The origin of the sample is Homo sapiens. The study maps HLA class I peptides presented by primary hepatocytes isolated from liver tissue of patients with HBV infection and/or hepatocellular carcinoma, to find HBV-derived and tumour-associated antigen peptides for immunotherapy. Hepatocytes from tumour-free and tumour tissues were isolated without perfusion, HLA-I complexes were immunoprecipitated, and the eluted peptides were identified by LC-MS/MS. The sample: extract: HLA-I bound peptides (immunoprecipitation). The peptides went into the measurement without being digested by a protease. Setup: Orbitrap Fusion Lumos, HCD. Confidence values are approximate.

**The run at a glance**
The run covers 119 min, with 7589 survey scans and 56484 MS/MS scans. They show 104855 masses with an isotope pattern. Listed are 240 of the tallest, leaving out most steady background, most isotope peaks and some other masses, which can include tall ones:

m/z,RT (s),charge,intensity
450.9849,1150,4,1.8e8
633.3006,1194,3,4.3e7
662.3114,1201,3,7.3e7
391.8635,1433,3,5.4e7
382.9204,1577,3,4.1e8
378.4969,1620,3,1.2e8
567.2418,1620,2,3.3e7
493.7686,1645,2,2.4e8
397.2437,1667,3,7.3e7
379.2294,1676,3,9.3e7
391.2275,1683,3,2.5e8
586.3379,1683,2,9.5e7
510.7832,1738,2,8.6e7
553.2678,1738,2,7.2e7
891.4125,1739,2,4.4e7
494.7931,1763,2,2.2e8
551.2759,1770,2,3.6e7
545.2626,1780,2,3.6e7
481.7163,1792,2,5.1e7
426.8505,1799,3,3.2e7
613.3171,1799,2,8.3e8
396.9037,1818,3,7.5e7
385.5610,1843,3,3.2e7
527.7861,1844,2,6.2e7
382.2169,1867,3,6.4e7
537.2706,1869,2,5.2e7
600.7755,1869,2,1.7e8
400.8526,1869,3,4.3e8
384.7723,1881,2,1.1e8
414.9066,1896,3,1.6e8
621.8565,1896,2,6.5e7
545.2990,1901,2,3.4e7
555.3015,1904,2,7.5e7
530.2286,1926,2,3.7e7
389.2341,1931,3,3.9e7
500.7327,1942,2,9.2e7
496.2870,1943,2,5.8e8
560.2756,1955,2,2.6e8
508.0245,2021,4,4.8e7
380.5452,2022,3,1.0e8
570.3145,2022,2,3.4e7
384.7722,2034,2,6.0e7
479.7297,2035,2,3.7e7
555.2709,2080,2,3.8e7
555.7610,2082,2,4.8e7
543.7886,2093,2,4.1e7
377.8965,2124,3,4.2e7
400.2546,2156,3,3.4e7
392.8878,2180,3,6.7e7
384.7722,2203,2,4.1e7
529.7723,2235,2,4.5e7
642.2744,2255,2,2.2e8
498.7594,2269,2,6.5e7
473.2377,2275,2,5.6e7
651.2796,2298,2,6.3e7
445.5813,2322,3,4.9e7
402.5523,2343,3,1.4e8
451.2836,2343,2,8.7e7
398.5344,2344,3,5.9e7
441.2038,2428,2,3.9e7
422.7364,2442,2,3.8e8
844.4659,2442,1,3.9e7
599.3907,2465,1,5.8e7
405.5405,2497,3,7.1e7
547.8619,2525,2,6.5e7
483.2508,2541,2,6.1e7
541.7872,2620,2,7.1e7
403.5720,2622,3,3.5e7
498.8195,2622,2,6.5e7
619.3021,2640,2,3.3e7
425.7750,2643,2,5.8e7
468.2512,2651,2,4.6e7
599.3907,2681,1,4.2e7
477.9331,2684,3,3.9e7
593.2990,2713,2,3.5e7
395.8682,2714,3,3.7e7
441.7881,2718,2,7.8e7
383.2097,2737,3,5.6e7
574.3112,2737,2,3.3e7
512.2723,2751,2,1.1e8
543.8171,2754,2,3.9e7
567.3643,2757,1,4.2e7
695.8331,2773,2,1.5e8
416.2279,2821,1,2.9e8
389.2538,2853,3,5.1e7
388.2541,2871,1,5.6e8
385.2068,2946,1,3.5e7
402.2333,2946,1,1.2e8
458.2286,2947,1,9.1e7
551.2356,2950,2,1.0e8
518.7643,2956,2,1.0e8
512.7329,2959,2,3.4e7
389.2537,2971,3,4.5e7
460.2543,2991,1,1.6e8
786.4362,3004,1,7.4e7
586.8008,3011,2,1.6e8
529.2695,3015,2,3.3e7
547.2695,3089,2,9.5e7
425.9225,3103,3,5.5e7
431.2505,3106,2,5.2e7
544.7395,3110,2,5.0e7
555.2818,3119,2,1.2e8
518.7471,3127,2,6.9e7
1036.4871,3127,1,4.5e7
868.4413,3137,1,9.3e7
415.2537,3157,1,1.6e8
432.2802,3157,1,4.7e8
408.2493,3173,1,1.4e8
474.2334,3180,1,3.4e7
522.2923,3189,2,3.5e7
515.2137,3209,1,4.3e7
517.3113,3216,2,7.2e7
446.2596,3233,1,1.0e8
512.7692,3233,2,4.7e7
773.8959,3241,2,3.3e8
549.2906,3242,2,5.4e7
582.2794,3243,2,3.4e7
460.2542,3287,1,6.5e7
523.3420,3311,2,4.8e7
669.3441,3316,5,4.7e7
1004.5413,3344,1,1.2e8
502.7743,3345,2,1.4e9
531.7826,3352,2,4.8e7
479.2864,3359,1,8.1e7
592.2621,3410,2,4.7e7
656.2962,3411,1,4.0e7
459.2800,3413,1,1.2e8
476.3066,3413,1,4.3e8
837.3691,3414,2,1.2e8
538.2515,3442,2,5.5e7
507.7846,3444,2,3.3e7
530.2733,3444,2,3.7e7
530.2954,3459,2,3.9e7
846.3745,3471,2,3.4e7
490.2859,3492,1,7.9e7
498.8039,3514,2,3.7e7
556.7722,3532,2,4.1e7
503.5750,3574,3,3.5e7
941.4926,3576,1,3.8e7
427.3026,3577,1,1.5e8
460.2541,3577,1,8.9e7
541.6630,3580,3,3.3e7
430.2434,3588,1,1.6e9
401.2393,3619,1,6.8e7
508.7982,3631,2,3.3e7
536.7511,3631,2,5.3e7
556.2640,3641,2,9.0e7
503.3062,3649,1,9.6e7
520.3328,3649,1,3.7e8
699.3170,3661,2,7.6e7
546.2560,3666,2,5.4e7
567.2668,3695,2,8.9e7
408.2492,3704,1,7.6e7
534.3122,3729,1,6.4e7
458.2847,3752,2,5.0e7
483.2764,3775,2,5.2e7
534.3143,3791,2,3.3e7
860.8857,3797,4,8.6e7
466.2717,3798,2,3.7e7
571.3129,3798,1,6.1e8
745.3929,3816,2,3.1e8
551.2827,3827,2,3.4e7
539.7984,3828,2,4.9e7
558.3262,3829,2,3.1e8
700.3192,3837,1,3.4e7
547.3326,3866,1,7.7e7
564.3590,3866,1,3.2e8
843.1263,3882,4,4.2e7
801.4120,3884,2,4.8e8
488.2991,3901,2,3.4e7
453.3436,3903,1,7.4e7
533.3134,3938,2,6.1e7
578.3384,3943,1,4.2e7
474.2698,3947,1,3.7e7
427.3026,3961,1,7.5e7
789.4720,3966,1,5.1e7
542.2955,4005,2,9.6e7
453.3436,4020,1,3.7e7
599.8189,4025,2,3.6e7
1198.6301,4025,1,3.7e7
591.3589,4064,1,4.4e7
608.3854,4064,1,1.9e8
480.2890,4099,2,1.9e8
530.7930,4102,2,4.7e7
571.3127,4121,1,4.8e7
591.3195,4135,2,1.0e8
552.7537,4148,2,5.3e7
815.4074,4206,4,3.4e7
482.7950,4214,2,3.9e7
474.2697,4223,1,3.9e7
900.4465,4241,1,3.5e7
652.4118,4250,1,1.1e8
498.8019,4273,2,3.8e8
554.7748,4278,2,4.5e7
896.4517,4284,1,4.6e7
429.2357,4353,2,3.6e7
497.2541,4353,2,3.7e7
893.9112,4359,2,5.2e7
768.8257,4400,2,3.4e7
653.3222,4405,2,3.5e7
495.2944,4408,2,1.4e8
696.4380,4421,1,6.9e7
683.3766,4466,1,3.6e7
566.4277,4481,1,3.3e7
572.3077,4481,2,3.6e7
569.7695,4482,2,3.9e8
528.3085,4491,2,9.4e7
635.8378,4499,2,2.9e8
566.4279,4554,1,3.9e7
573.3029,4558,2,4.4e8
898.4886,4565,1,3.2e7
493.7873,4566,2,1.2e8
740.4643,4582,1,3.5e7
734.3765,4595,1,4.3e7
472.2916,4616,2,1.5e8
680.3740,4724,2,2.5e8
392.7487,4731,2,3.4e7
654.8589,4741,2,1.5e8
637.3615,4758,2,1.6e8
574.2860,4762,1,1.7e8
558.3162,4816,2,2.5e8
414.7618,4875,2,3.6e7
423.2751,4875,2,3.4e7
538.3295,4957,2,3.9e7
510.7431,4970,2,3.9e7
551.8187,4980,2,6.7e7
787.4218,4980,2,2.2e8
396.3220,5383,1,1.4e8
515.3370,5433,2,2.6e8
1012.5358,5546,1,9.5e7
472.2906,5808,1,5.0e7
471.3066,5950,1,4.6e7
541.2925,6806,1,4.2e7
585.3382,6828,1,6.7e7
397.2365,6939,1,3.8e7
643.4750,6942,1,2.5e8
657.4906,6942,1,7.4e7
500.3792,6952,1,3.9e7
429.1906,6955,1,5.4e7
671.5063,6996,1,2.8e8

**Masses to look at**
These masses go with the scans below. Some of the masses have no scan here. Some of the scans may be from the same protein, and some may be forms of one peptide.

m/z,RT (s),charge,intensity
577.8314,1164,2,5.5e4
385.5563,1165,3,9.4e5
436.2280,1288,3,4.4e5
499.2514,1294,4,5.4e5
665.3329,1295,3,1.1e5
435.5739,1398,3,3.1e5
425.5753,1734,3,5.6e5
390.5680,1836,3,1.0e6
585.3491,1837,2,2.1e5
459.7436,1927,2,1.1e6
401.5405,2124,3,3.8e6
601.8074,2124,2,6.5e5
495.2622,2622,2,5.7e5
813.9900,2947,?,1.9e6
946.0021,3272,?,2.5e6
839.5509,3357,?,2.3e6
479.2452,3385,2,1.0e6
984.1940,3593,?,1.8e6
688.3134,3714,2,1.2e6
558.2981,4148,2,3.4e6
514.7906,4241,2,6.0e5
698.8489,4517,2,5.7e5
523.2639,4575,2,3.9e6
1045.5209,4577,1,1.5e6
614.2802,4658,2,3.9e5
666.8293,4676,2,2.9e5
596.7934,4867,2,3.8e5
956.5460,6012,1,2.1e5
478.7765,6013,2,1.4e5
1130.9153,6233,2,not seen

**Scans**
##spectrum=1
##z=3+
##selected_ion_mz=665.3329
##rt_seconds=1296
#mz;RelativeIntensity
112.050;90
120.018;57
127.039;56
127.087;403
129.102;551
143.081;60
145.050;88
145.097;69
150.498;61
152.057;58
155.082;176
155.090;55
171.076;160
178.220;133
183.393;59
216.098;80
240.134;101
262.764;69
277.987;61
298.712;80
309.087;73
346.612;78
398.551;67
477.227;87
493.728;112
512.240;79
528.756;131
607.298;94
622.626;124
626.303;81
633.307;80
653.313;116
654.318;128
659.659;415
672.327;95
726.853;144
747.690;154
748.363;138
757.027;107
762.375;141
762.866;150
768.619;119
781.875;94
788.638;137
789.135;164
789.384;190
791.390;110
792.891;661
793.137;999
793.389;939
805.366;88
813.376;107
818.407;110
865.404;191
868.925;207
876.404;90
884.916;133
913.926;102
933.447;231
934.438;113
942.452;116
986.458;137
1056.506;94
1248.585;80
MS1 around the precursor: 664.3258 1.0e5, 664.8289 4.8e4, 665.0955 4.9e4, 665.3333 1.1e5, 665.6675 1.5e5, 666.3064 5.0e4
Candidate sequences:
  KENVAFEQEKEGKSNEK, high, 99%
Protein: Serine beta-lactamase-like protein LACTB, mitochondrial (LACTB, P83111)
Annotated peaks:
- 129.102: y1-H2O
- 659.659: precursor-NH3^3
- 933.447: y16^2
- 868.925: y15^2
- 726.853: y12^2
- 762.375: y13^2
- 653.313: y11^2
- 818.407: b7
- 791.390: y7
- 240.134: b2-H2O
- 672.327: b6-NH3
- 477.227: y4

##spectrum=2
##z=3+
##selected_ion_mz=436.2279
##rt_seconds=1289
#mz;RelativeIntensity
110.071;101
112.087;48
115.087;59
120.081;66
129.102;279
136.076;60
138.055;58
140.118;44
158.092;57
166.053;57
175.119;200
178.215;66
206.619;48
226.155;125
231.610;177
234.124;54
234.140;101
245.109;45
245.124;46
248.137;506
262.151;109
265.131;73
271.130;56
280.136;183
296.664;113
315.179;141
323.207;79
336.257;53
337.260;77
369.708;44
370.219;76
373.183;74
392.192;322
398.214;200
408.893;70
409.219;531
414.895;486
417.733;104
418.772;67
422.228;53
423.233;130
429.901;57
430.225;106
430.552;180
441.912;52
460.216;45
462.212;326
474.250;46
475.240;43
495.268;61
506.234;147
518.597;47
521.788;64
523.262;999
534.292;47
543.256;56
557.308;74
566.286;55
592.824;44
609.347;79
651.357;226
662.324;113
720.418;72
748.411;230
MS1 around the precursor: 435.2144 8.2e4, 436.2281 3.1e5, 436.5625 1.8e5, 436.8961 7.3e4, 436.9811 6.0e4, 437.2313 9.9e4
Candidate sequences:
  GTRM[Oxidation]PPKNFSR, high, 99%
Protein: E3 ubiquitin-protein ligase RNF130 (RNF130, Q86XS8)
Annotated peaks:
- 523.262: y4
- 409.219: y3
- 414.895: precursor-CH4SO^3
- 462.212: b4
- 392.192: y3-NH3
- 748.411: y6
- 651.357: y5
- 175.119: y1
- 398.214: b4-CH4SO
- 280.136: b5^2
- 430.552: precursor-NH3^3
- 231.610: b4^2
- 506.234: y4-NH3
- 315.179: b3
- 423.233: y7^2
- 226.155: int. PK
- 262.151: y2
- 430.225: precursor-H2O^3
- 323.207: int. PPK
- 720.418: b7-CH4SO
- 120.081: Imm-F
- 495.268: b5-CH4SO
- 158.092: b3^2
- 271.130: b5-H2O^2
- 566.286: y9-NH3^2
- 112.087: Imm-R-NH3
- 245.124: y2-NH3

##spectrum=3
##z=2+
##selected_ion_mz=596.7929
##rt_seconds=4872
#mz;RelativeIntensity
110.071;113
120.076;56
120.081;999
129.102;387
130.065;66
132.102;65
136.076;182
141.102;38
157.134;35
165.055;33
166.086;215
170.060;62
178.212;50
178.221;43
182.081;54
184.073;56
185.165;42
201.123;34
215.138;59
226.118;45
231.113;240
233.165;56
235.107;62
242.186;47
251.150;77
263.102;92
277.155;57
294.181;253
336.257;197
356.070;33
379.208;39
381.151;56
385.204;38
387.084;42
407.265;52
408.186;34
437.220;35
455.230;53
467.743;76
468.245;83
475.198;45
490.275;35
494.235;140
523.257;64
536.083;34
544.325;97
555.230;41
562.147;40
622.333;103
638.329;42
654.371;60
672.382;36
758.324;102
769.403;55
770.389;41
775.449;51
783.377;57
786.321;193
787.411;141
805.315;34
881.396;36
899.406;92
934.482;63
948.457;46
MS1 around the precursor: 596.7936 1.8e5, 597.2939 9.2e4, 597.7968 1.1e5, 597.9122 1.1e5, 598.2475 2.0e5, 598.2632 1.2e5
Candidate sequences:
  [Gln->pyro-Glu]-QFFDQHLKF, high, 99%
Protein: Alpha-1,3-mannosyl-glycoprotein 2-beta-N-acetylglucosaminyltransferase (MGAT1, P26572)
Annotated peaks:
- 120.081: Imm-F
- 294.181: y2
- 231.113: a2
- 166.086: y1
- 786.321: b6
- 787.411: y6
- 494.235: int. DQHL
- 110.071: Imm-H
- 758.324: a6
- 544.325: y4
- 263.102: int. FD
- 899.406: b7
- 468.245: y7^2 iso1
- 251.150: int. HL
- 467.743: y7^2
- 934.482: y7
- 235.107: int. FD-CO
- 277.155: y2-NH3
- 381.151: int. DQH
- 769.403: y6-H2O
- 407.265: y3
- 242.186: int. LK
- 770.389: y6-NH3
- 379.208: int. QHL
- 385.204: y6-H2O^2
- 881.396: b7-H2O
- 672.382: y5

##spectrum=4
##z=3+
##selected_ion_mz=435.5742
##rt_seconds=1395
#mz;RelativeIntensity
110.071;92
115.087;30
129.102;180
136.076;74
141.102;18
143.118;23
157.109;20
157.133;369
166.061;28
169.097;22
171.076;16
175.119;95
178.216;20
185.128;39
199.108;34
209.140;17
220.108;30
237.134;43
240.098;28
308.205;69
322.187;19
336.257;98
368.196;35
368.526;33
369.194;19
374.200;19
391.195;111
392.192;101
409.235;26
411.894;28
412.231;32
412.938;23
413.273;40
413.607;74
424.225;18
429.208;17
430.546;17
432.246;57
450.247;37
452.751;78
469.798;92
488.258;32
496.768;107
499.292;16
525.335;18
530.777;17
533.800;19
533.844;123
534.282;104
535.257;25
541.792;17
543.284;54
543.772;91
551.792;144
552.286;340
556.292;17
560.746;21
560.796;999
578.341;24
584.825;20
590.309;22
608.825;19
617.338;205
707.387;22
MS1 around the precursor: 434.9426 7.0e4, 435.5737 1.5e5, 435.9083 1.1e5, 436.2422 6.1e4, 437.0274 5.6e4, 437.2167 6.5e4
Candidate sequences:
  AIQEREKQFR, high, 99%
Protein: Rho guanine nucleotide exchange factor 18 (ARHGEF18, Q6ZSZ5)
Annotated peaks:
- 560.796: y8^2
- 157.133: a2
- 552.286: y8-NH3^2
- 617.338: y9^2
- 551.792: y8-H2O^2
- 496.768: y7^2
- 175.119: y1
- 432.246: y6^2
- 185.128: b2
- 450.247: y3
- 488.258: y7-NH3^2
- 412.231: y9^3 iso1
- 411.894: y9^3
- 578.341: y4
- 707.387: y5
- 157.109: y1-H2O
- 322.187: y2
- 608.825: y9-NH3^2
- 374.200: y8^3

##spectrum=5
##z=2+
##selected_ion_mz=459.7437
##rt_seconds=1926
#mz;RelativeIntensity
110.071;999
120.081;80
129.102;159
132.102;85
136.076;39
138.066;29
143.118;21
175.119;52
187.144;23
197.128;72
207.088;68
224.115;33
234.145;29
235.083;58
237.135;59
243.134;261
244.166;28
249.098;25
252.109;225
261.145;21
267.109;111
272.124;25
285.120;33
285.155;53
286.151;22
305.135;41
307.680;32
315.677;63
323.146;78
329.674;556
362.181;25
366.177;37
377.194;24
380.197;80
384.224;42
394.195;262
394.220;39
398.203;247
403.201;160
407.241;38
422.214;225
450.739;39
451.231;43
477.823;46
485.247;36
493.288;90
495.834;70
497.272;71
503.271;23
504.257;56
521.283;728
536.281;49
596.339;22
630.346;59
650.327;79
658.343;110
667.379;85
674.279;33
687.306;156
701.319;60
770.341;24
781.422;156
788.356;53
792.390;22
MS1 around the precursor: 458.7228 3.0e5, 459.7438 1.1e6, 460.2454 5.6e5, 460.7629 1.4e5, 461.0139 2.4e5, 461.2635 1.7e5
Candidate sequences:
  HNAVVHEL, high, 99%
Protein: NF-kappa-B inhibitor zeta (NFKBIZ, Q9BYH8)
Annotated peaks:
- 110.071: Imm-H
- 521.283: b5
- 329.674: b6^2
- 394.195: b7^2
- 243.134: y2-H2O
- 398.203: y3
- 422.214: b4
- 252.109: b2
- 781.422: y7
- 267.109: int. HE
- 658.343: b6
- 493.288: a5
- 132.102: y1
- 667.379: y6
- 380.197: y3-H2O
- 323.146: b3
- 497.272: y4
- 630.346: a6
- 237.135: int. VH
- 235.083: b2-NH3
- 504.257: b5-NH3
- 285.155: int. NAV
- 451.231: precursor-NH3^2
- 384.224: int. NAVV
- 305.135: b3-H2O
- 394.220: a4
- 450.739: precursor-H2O^2
- 407.241: int. AVVH
- 366.177: int. VHE
- 224.115: a2
- 249.098: int. HE-H2O
- 503.271: b5-H2O
- 596.339: y5
- 261.145: y2

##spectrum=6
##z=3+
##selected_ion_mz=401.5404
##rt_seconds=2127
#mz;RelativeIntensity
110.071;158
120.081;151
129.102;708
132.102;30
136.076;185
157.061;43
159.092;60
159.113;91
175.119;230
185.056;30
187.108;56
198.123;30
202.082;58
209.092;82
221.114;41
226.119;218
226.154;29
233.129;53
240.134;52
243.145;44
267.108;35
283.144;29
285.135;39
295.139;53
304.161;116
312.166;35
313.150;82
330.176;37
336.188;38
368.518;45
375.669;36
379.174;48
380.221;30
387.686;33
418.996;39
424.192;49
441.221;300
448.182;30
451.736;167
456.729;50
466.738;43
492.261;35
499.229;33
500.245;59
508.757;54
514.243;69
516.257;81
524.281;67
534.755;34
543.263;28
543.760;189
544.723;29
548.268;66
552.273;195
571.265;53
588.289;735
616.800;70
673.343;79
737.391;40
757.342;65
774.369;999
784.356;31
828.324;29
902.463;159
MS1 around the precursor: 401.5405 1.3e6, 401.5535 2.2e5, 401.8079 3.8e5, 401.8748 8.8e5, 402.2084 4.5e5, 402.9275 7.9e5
Candidate sequences:
  VSNKWFHER, high, 99%
Protein: Prolyl 4-hydroxylase subunit alpha-2 (P4HA2, O15460)
Annotated peaks:
- 774.369: y5
- 588.289: y4
- 441.221: y3
- 175.119: y1
- 552.273: y8^2
- 543.760: y8-NH3^2
- 451.736: y6^2
- 902.463: y6
- 110.071: Imm-H
- 120.081: Imm-F
- 304.161: y2
- 159.113: a2
- 516.257: int. SNKW
- 757.342: y5-NH3
- 159.092: Imm-W
- 500.245: y7-NH3^2
- 202.082: int. SN
- 187.108: b2
- 508.757: y7^2
- 571.265: y4-NH3
- 424.192: y3-NH3
- 379.174: y5-NH3^2
- 368.518: y8^3
- 243.145: int. NK
- 221.114: y3^2
- 285.135: int. FH
- 330.176: int. SNK
- 312.166: int. SNK-H2O
- 267.108: int. HE
- 387.686: y5^2
- 283.144: b3-H2O
- 543.263: y8-H2O^2

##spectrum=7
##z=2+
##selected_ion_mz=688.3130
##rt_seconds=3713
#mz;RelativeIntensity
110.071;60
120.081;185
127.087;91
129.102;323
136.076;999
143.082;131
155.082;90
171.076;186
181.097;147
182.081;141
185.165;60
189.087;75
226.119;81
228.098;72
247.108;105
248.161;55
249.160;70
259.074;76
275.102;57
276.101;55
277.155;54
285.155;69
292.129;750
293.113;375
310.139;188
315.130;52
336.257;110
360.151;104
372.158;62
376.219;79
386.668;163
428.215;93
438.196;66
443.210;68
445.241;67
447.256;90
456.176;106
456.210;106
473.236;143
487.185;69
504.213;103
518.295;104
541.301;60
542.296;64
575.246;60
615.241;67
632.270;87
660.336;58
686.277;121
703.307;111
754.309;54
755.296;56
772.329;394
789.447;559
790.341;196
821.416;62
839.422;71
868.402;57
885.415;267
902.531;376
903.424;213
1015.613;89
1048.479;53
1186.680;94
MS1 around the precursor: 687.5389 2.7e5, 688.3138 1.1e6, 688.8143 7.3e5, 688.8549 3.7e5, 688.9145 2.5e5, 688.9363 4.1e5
Candidate sequences:
  QM[Oxidation]IDQASLYQY, high, 99%
Protein: NF-kappa-B inhibitor zeta (NFKBIZ, Q9BYH8)
Annotated peaks:
- 136.076: Imm-Y
- 292.129: y2-H2O
- 772.329: b7-H2O
- 293.113: y2-NH3
- 885.415: b8-H2O
- 903.424: b8
- 790.341: b7
- 310.139: y2
- 182.081: y1
- 686.277: b6-NH3
- 703.307: b6
- 456.176: y3-NH3
- 504.213: b4
- 428.215: int. IDQA
- 632.270: b5
- 259.074: b2-NH3
- 839.422: b8-CH4SO
- 487.185: b4-NH3
- 615.241: b5-NH3
- 372.158: b3-NH3
- 276.101: b2
- 1048.479: b9-H2O
- 315.130: int. DQA

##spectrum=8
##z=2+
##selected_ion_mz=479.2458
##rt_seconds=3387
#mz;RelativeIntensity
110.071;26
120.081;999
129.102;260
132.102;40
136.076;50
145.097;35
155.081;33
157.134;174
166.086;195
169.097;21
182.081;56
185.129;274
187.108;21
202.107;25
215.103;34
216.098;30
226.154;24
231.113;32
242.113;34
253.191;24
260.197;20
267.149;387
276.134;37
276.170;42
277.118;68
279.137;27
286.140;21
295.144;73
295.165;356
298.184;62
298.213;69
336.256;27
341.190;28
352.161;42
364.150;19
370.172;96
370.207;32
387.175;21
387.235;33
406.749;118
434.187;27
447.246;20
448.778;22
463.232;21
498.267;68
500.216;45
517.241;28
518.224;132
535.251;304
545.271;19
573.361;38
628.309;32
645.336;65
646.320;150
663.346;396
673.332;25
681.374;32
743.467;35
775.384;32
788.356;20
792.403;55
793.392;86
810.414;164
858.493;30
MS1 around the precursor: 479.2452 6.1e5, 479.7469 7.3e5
Candidate sequences:
  FFKPGSQF, high, 99%
Protein: Serine beta-lactamase-like protein LACTB, mitochondrial (LACTB, P83111)
Annotated peaks:
- 120.081: Imm-F
- 663.346: y6
- 267.149: a2
- 535.251: y5
- 166.086: y1
- 810.414: y7
- 646.320: y6-NH3
- 518.224: y5-NH3
- 370.172: int. PGSQ
- 793.392: y7-NH3
- 295.144: b2
- 277.118: y2-NH3
- 645.336: y6-H2O
- 792.403: b7
- 276.170: int. FK
- 276.134: y2-H2O
- 242.113: int. PGS
- 155.081: int. PG
- 370.207: int. KPGS
- 775.384: b7-NH3
- 216.098: int. SQ
- 517.241: y5-H2O
- 226.154: int. KP
- 364.150: y3-NH3

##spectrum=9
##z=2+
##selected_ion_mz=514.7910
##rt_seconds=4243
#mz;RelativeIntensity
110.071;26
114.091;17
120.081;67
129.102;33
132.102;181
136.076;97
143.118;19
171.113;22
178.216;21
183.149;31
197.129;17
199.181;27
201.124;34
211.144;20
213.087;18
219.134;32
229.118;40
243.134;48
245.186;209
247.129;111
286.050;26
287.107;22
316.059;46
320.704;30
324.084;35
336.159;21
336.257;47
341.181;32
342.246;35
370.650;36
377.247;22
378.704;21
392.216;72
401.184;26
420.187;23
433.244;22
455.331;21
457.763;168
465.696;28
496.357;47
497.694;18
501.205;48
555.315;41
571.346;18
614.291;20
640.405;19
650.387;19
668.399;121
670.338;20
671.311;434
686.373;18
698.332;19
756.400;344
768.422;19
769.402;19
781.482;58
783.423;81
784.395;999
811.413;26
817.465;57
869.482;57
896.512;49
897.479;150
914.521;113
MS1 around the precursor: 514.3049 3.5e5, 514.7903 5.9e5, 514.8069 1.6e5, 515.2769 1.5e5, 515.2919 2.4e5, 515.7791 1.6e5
Candidate sequences:
  NRDDIGIIL, fairly high, 95%
Protein: V-type proton ATPase subunit F (ATP6V1F, Q16864)
Annotated peaks:
- 784.395: b7
- 671.311: b6
- 756.400: a7
- 245.186: y2
- 132.102: y1
- 897.479: b8
- 869.482: a8
- 896.512: y8-H2O
- 501.205: b4
- 229.118: int. DI
- 201.124: int. DI-CO
- 171.113: int. IG
- 336.159: b6^2
- 614.291: b5
- 143.118: int. IG-CO
- 114.091: y1-H2O
Probably mixed in: LPDKTLIDL (2+), giving b2 211.144, y2 247.129, b5 555.315, b6 668.399, b7 781.482, y7 817.465, y8 914.521

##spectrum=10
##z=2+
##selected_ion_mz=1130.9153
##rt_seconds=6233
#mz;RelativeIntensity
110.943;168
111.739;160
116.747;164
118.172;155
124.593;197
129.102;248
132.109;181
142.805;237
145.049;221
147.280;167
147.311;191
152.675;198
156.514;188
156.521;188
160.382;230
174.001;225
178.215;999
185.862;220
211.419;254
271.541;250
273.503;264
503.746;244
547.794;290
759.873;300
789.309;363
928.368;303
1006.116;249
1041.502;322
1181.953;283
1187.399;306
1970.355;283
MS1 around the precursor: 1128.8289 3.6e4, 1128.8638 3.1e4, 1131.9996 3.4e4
Candidate sequences: no peptide assigned

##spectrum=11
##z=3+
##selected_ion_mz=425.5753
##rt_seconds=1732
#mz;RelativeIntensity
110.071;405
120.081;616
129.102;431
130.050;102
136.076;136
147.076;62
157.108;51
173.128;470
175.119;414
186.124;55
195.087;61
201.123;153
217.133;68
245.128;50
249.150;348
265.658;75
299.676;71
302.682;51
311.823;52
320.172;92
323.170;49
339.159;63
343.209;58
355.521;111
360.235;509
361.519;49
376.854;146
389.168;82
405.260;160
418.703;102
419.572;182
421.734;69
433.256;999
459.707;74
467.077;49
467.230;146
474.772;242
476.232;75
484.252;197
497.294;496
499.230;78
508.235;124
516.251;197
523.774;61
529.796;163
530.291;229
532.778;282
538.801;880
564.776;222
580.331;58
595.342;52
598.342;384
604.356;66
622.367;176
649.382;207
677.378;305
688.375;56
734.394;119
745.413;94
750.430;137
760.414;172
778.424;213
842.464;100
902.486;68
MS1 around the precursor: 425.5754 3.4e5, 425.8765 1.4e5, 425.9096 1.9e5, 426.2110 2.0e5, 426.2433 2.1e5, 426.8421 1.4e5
Candidate sequences:
  RYIPFTHGKR, high, 99%
Protein: Protein RER1 (RER1, O15258)
Annotated peaks:
- 433.256: b3
- 120.081: Imm-F
- 360.235: y3
- 497.294: y4
- 175.119: y1
- 110.071: Imm-H
- 598.342: y5
- 249.150: y4^2
- 677.378: b5
- 778.424: b6
- 649.382: a5
- 419.572: precursor-H2O^3
- 760.414: b6-H2O
- 405.260: a3
- 750.430: a6
- 136.076: Imm-Y
- 842.464: y7
- 745.413: y6
- 320.172: b2
- 265.658: b4^2
- 299.676: y5^2
- 421.734: y7^2
- 217.133: b3^2
- 195.087: int. HG
- 343.209: y3-NH3
- 580.331: y5-H2O
- 186.124: int. GK
- 157.108: y1-H2O
- 245.128: int. PF

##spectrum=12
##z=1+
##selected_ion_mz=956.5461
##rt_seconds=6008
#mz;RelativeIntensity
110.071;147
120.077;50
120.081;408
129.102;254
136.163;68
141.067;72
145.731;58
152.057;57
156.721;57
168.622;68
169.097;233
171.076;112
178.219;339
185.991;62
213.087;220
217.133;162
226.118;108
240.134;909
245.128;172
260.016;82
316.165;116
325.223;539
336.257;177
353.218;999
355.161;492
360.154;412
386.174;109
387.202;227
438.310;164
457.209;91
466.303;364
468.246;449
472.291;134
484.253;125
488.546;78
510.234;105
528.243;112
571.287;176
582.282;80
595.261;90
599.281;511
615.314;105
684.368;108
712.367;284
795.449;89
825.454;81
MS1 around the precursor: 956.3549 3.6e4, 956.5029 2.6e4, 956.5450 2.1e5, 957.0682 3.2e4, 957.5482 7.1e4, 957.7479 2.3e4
Candidate sequences:
  DPFPAAIIL, fairly high, 90%
Protein: Lymphokine-activated killer T-cell-originated protein kinase (PBK, Q96KB5)
Annotated peaks:
- 353.218: int. PAAI
- 240.134: int. PAA
- 599.281: b6
- 360.154: b3
- 120.081: Imm-F
- 466.303: int. PAAII
- 712.367: b7
- 387.202: int. FPAA
- 213.087: b2
- 571.287: a6
- 484.253: int. PFPAA
- 316.165: int. FPA
- 528.243: b5
- 684.368: a7
- 510.234: b5-H2O
- 457.209: b4
- 825.454: b8

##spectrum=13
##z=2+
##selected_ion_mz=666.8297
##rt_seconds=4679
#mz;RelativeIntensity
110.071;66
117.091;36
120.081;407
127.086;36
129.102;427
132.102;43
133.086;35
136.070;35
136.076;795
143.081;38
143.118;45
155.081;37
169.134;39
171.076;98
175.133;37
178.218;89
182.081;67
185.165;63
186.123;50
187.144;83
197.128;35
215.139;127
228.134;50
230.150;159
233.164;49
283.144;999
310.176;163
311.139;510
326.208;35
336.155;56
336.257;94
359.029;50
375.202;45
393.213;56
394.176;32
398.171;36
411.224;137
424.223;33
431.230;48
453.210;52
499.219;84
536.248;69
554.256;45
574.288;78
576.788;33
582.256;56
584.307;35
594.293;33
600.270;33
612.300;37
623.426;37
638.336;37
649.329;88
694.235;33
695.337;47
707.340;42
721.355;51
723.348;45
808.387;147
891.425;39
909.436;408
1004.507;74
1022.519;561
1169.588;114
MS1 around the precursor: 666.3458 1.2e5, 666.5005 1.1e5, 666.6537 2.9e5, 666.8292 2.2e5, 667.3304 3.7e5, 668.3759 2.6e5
Candidate sequences:
  YFLTSFYTKY, high, 99%
Protein: ORM1-like protein 3 (ORMDL3, Q8N138)
Annotated peaks:
- 283.144: a2
- 136.076: Imm-Y
- 1022.519: y8
- 311.139: b2
- 909.436: y7
- 120.081: Imm-F
- 310.176: y2
- 230.150: int. TK
- 808.387: y6
- 411.224: y3
- 215.139: int. LT
- 1169.588: y9
- 499.219: int. TSFY
- 187.144: int. LT-CO
- 574.288: y4
- 1004.507: y8-H2O
- 182.081: y1
- 393.213: y3-H2O
- 336.155: int. TSF
- 721.355: y5
- 891.425: y7-H2O
- 612.300: b5
- 398.171: int. SFY
- 584.307: a5
- 197.128: int. LT-H2O
- 576.788: y9-NH3^2
- 594.293: b5-H2O
- 424.223: b3

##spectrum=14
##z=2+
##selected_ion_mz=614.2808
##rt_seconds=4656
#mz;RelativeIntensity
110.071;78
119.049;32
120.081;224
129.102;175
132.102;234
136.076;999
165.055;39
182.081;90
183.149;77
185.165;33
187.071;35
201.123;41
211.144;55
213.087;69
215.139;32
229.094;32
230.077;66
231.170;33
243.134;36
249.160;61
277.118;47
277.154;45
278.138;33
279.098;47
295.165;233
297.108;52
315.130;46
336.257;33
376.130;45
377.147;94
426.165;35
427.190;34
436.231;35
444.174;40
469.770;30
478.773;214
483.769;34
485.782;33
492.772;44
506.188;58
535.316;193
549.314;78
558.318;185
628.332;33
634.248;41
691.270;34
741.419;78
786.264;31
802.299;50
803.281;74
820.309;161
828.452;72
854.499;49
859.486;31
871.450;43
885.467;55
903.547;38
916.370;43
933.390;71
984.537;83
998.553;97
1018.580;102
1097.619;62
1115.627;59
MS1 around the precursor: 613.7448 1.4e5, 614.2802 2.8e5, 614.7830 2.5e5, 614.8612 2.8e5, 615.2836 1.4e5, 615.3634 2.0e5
Candidate sequences:
  NDFEQGELYL, high, 99%
Protein: Serine beta-lactamase-like protein LACTB, mitochondrial (LACTB, P83111)
Annotated peaks:
- 136.076: Imm-Y
- 132.102: y1
- 295.165: y2
- 120.081: Imm-F
- 820.309: b7
- 377.147: b3
- 803.281: b7-NH3
- 933.390: b8
- 230.077: b2
- 506.188: b4
- 802.299: b7-H2O
- 277.118: int. FE
- 315.130: int. EQG
- 277.154: y2-H2O
- 916.370: b8-NH3
- 634.248: b5
- 444.174: int. EQGE
- 243.134: int. EL
- 187.071: int. GE
- 691.270: b6
- 215.139: int. EL-CO

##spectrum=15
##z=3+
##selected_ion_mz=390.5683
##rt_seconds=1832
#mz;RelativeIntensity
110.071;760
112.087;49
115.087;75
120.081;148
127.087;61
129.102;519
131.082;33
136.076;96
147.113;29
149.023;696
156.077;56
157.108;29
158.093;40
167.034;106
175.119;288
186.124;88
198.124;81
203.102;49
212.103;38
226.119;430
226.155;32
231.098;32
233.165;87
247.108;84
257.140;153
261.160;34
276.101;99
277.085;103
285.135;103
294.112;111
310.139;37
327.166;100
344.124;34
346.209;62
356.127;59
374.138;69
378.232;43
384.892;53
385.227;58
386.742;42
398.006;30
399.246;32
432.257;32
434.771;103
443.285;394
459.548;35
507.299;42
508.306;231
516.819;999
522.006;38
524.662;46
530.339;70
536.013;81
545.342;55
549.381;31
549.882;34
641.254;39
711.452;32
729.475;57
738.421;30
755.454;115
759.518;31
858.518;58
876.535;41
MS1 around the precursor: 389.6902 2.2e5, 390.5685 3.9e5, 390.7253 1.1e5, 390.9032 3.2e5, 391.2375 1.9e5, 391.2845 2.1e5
Candidate sequences:
  HFLARLKER, high, 99%
Protein: Rho guanine nucleotide exchange factor 18 (ARHGEF18, Q6ZSZ5)
Annotated peaks:
- 516.819: y8^2
- 110.071: Imm-H
- 443.285: y7^2
- 175.119: y1
- 508.306: y8-NH3^2
- 257.140: a2
- 120.081: Imm-F
- 755.454: y6-NH3
- 434.771: y7-NH3^2
- 285.135: b2
- 233.165: int. FL-CO
- 385.227: precursor-NH3^3 iso1
- 545.342: y4
- 384.892: precursor-NH3^3
- 112.087: Imm-R-NH3
- 378.232: y6-NH3^2
- 386.742: y6^2
- 158.093: y1-NH3
- 261.160: int. FL
- 432.257: y3
- 157.108: y1-H2O

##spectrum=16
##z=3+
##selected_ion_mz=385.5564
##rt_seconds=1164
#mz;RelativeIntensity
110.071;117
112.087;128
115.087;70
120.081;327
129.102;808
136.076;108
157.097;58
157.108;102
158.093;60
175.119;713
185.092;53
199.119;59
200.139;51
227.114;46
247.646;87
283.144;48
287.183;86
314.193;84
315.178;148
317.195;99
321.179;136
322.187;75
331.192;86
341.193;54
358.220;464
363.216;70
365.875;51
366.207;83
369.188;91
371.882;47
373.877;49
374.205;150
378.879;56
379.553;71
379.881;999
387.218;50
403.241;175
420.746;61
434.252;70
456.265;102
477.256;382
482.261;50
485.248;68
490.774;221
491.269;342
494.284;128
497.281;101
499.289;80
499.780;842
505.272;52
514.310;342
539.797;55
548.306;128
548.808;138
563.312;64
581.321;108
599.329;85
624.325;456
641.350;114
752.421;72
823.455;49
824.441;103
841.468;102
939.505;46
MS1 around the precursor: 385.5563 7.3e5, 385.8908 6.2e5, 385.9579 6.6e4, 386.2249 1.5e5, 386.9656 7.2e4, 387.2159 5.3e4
Candidate sequences:
  RSAAKFYRR, high, 99%
Protein: Interferon-induced protein with tetratricopeptide repeats 2 (IFIT2, P09913) (or a close relative)
Annotated peaks:
- 379.881: precursor-NH3^3
- 499.780: y8^2
- 175.119: y1
- 624.325: y4-NH3
- 477.256: y3-NH3
- 491.269: y8-NH3^2
- 514.310: b5
- 120.081: Imm-F
- 490.774: b8^2
- 315.178: b3
- 321.179: y4^2
- 494.284: y3
- 112.087: Imm-R-NH3
- 641.350: y4
- 136.076: Imm-Y
- 824.441: b7
- 456.265: y7^2
- 157.108: y1-H2O
- 497.281: b5-NH3
- 369.188: b4-NH3
- 247.646: y3^2
- 287.183: a3
- 331.192: b6^2
- 314.193: y2-NH3
- 322.187: b6-H2O^2
- 752.421: y5-NH3
- 379.553: precursor-H2O^3
- 420.746: y6^2
- 158.093: b3^2
- 200.139: int. AK
- 482.261: b8-NH3^2
- 823.455: y6-NH3
- 227.114: b2-NH3

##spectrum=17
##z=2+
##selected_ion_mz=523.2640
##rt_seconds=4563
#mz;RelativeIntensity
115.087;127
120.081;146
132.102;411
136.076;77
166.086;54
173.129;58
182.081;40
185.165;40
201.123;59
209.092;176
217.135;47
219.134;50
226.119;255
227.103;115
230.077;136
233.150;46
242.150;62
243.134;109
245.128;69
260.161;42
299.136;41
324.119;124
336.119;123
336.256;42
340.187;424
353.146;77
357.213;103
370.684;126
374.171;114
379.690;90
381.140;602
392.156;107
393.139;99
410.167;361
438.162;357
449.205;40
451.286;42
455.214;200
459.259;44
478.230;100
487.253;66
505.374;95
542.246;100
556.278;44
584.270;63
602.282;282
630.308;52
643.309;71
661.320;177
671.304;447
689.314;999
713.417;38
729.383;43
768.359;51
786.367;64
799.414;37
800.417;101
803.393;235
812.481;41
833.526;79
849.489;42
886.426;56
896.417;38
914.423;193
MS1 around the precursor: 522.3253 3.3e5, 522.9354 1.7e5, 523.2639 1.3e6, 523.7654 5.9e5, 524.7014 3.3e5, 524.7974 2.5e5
Candidate sequences:
  FPELDSPQL, high, 98%
Protein: Protein mono-ADP-ribosyltransferase PARP4 (PARP4, Q9UKK3)
Annotated peaks:
- 689.314: b6
- 671.304: b6-H2O
- 340.187: y3-NH3
- 132.102: y1
- 602.282: b5
- 226.119: int. PQ
- 455.214: int. PELD
- 914.423: b8
- 661.320: a6
- 209.092: int. PE-H2O
- 120.081: Imm-F
- 227.103: int. PE
- 374.171: b3
- 243.134: y2-NH3
- 357.213: y3
- 542.246: y5-NH3
- 245.128: b2
- 487.253: b4
- 786.367: b7
- 584.270: b5-H2O
- 242.150: y2-H2O
- 886.426: a8
- 768.359: b7-H2O
- 217.135: a2
- 459.259: a4
- 260.161: y2
- 896.417: b8-H2O

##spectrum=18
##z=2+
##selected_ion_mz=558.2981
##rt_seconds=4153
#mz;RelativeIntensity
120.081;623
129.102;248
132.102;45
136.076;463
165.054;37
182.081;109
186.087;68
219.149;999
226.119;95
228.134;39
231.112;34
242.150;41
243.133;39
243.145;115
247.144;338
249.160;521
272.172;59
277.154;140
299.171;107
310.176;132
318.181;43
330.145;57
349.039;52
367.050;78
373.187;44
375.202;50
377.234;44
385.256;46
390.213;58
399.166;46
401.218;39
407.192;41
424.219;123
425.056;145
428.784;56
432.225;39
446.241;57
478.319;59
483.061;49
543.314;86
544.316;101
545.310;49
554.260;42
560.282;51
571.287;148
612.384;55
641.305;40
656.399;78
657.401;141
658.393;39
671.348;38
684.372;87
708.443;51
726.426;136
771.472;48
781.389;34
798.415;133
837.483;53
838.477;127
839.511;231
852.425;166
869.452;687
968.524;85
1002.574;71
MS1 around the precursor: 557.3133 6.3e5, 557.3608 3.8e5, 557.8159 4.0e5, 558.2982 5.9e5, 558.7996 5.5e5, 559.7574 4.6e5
Candidate sequences:
  FVANLFNKY, high, 99%
Protein: Plastin-3 (PLS3, P13797)
Annotated peaks:
- 219.149: a2
- 869.452: y7
- 120.081: Imm-F
- 136.076: Imm-Y
- 247.144: b2
- 852.425: y7-NH3
- 571.287: y4
- 798.415: y6
- 310.176: y2
- 424.219: y3
- 243.145: int. NK
- 182.081: y1
- 299.171: int. ANL
- 684.372: y5
- 968.524: y8
- 186.087: int. AN
- 390.213: int. FNK
- 446.241: int. ANLF
- 375.202: int. NLF
- 545.310: b5
- 318.181: b3
- 554.260: y4-NH3
- 407.192: y3-NH3
- 432.225: b4
- 228.134: int. NL
- 781.389: y6-NH3

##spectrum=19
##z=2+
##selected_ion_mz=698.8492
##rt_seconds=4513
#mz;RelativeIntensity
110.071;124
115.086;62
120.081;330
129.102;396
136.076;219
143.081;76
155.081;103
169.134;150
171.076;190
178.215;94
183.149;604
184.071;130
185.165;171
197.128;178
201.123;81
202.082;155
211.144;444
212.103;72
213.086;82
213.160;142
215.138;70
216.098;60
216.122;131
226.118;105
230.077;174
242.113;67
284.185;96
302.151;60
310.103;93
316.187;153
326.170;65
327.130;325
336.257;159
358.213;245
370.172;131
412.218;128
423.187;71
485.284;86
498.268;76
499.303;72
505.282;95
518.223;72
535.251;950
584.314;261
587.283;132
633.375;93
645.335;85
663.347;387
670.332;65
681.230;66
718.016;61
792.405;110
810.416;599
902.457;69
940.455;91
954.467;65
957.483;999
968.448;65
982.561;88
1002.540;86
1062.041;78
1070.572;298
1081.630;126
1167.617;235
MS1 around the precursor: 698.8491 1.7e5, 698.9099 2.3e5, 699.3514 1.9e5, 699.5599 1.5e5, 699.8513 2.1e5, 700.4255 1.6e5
Compared with scan 8, this peptide measures about 439.21 Da heavier. Shared peaks include that scan's y5, y6 and y7.
Candidate sequences:
  NDPLFFKPGSQF, high, 99%
Protein: Serine beta-lactamase-like protein LACTB, mitochondrial (LACTB, P83111)
Annotated peaks:
- 957.483: y8
- 535.251: y5
- 183.149: int. PL-CO
- 810.416: y7
- 211.144: int. PL
- 663.347: y6
- 120.081: Imm-F
- 327.130: b3
- 1070.572: y9
- 584.314: y10^2
- 358.213: int. PLF
- 1167.617: y10
- 230.077: b2
- 202.082: a2
- 587.283: b5
- 370.172: int. PGSQ
- 792.405: y7-H2O
- 155.081: int. PG
- 505.282: int. PLFF
- 633.375: int. PLFFK
- 310.103: b3-NH3
- 940.455: y8-NH3
- 645.335: y6-H2O
- 213.086: int. DP
- 518.223: y5-NH3
- 423.187: b4-NH3
- 242.113: int. PGS
- 326.170: int. DPL
- 216.098: int. SQ

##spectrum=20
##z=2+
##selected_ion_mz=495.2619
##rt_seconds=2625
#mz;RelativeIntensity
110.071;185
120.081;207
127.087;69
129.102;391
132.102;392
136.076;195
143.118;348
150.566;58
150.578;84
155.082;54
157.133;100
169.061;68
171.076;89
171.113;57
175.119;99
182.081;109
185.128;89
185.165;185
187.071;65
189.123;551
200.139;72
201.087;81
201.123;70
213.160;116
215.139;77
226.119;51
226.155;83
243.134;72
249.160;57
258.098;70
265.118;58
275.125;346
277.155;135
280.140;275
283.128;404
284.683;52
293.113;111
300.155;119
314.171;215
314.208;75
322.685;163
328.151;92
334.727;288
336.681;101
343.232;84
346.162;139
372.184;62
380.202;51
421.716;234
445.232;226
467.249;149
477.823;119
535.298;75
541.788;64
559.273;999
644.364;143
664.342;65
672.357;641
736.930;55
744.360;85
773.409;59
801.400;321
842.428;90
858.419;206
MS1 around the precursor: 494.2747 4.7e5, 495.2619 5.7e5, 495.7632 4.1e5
Candidate sequences:
  HHAVNIEGL, high, 99%
Protein: KN motif and ankyrin repeat domain-containing protein 1 (KANK1, Q14678)
Annotated peaks:
- 559.273: b5
- 672.357: b6
- 189.123: y2
- 132.102: y1
- 275.125: b2
- 801.400: b7
- 280.140: b5^2
- 445.232: b4
- 858.419: b8
- 110.071: Imm-H
- 644.364: y6
- 346.162: b3
- 300.155: y3-H2O
- 336.681: b6^2
- 328.151: b3-H2O
- 215.139: int. IE-CO
- 243.134: int. IE
- 169.061: int. EG-H2O
- 187.071: int. EG
- 773.409: a7
- 171.113: y2-H2O

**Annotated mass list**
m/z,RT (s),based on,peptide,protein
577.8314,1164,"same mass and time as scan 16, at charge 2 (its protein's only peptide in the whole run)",RSAAKFYRR,IFIT2 (or a close relative) (rests on one peptide)
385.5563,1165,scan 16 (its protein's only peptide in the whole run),RSAAKFYRR,IFIT2 (or a close relative) (rests on one peptide)
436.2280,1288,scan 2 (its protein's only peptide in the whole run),GTRM[Oxidation]PPKNFSR,RNF130 (rests on one peptide)
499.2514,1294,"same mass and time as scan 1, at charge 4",KENVAFEQEKEGKSNEK,LACTB
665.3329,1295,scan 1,KENVAFEQEKEGKSNEK,LACTB
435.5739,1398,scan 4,AIQEREKQFR,ARHGEF18
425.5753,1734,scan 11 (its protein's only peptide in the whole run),RYIPFTHGKR,RER1 (rests on one peptide)
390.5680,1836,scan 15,HFLARLKER,ARHGEF18
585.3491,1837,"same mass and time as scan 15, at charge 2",HFLARLKER,ARHGEF18
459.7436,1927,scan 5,HNAVVHEL,NFKBIZ
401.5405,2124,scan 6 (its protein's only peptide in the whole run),VSNKWFHER,P4HA2 (rests on one peptide)
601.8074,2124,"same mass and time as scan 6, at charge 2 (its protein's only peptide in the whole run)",VSNKWFHER,P4HA2 (rests on one peptide)
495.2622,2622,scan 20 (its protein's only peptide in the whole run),HHAVNIEGL,KANK1 (rests on one peptide)
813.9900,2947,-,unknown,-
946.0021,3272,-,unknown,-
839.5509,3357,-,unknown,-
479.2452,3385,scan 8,FFKPGSQF,LACTB
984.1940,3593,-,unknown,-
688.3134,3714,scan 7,QM[Oxidation]IDQASLYQY,NFKBIZ
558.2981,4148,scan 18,FVANLFNKY,PLS3
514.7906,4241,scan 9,NRDDIGIIL,ATP6V1F
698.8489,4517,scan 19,NDPLFFKPGSQF,LACTB
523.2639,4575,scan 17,FPELDSPQL,PARP4
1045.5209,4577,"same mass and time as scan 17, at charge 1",FPELDSPQL,PARP4
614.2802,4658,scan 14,NDFEQGELYL,LACTB
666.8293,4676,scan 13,YFLTSFYTKY,ORMDL3
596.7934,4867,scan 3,[Gln->pyro-Glu]-QFFDQHLKF,MGAT1
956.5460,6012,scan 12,DPFPAAIIL,PBK
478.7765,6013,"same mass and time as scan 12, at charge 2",DPFPAAIIL,PBK
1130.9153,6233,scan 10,unknown,-

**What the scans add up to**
- Scans 1, 8, 14 and 19: 4 peptides of Serine beta-lactamase-like protein LACTB, mitochondrial (LACTB, P83111). These scans cover residues 243-259, 285-294 and 310-321 of its 547 residues.
- Scans 4 and 15: 2 peptides of Rho guanine nucleotide exchange factor 18 (ARHGEF18, Q6ZSZ5). These scans cover residues 504-512 and 1019-1028 of its 1361 residues.
- Scans 5 and 7: 2 peptides of NF-kappa-B inhibitor zeta (NFKBIZ, Q9BYH8). These scans cover residues 279-289 and 563-570 of its 718 residues.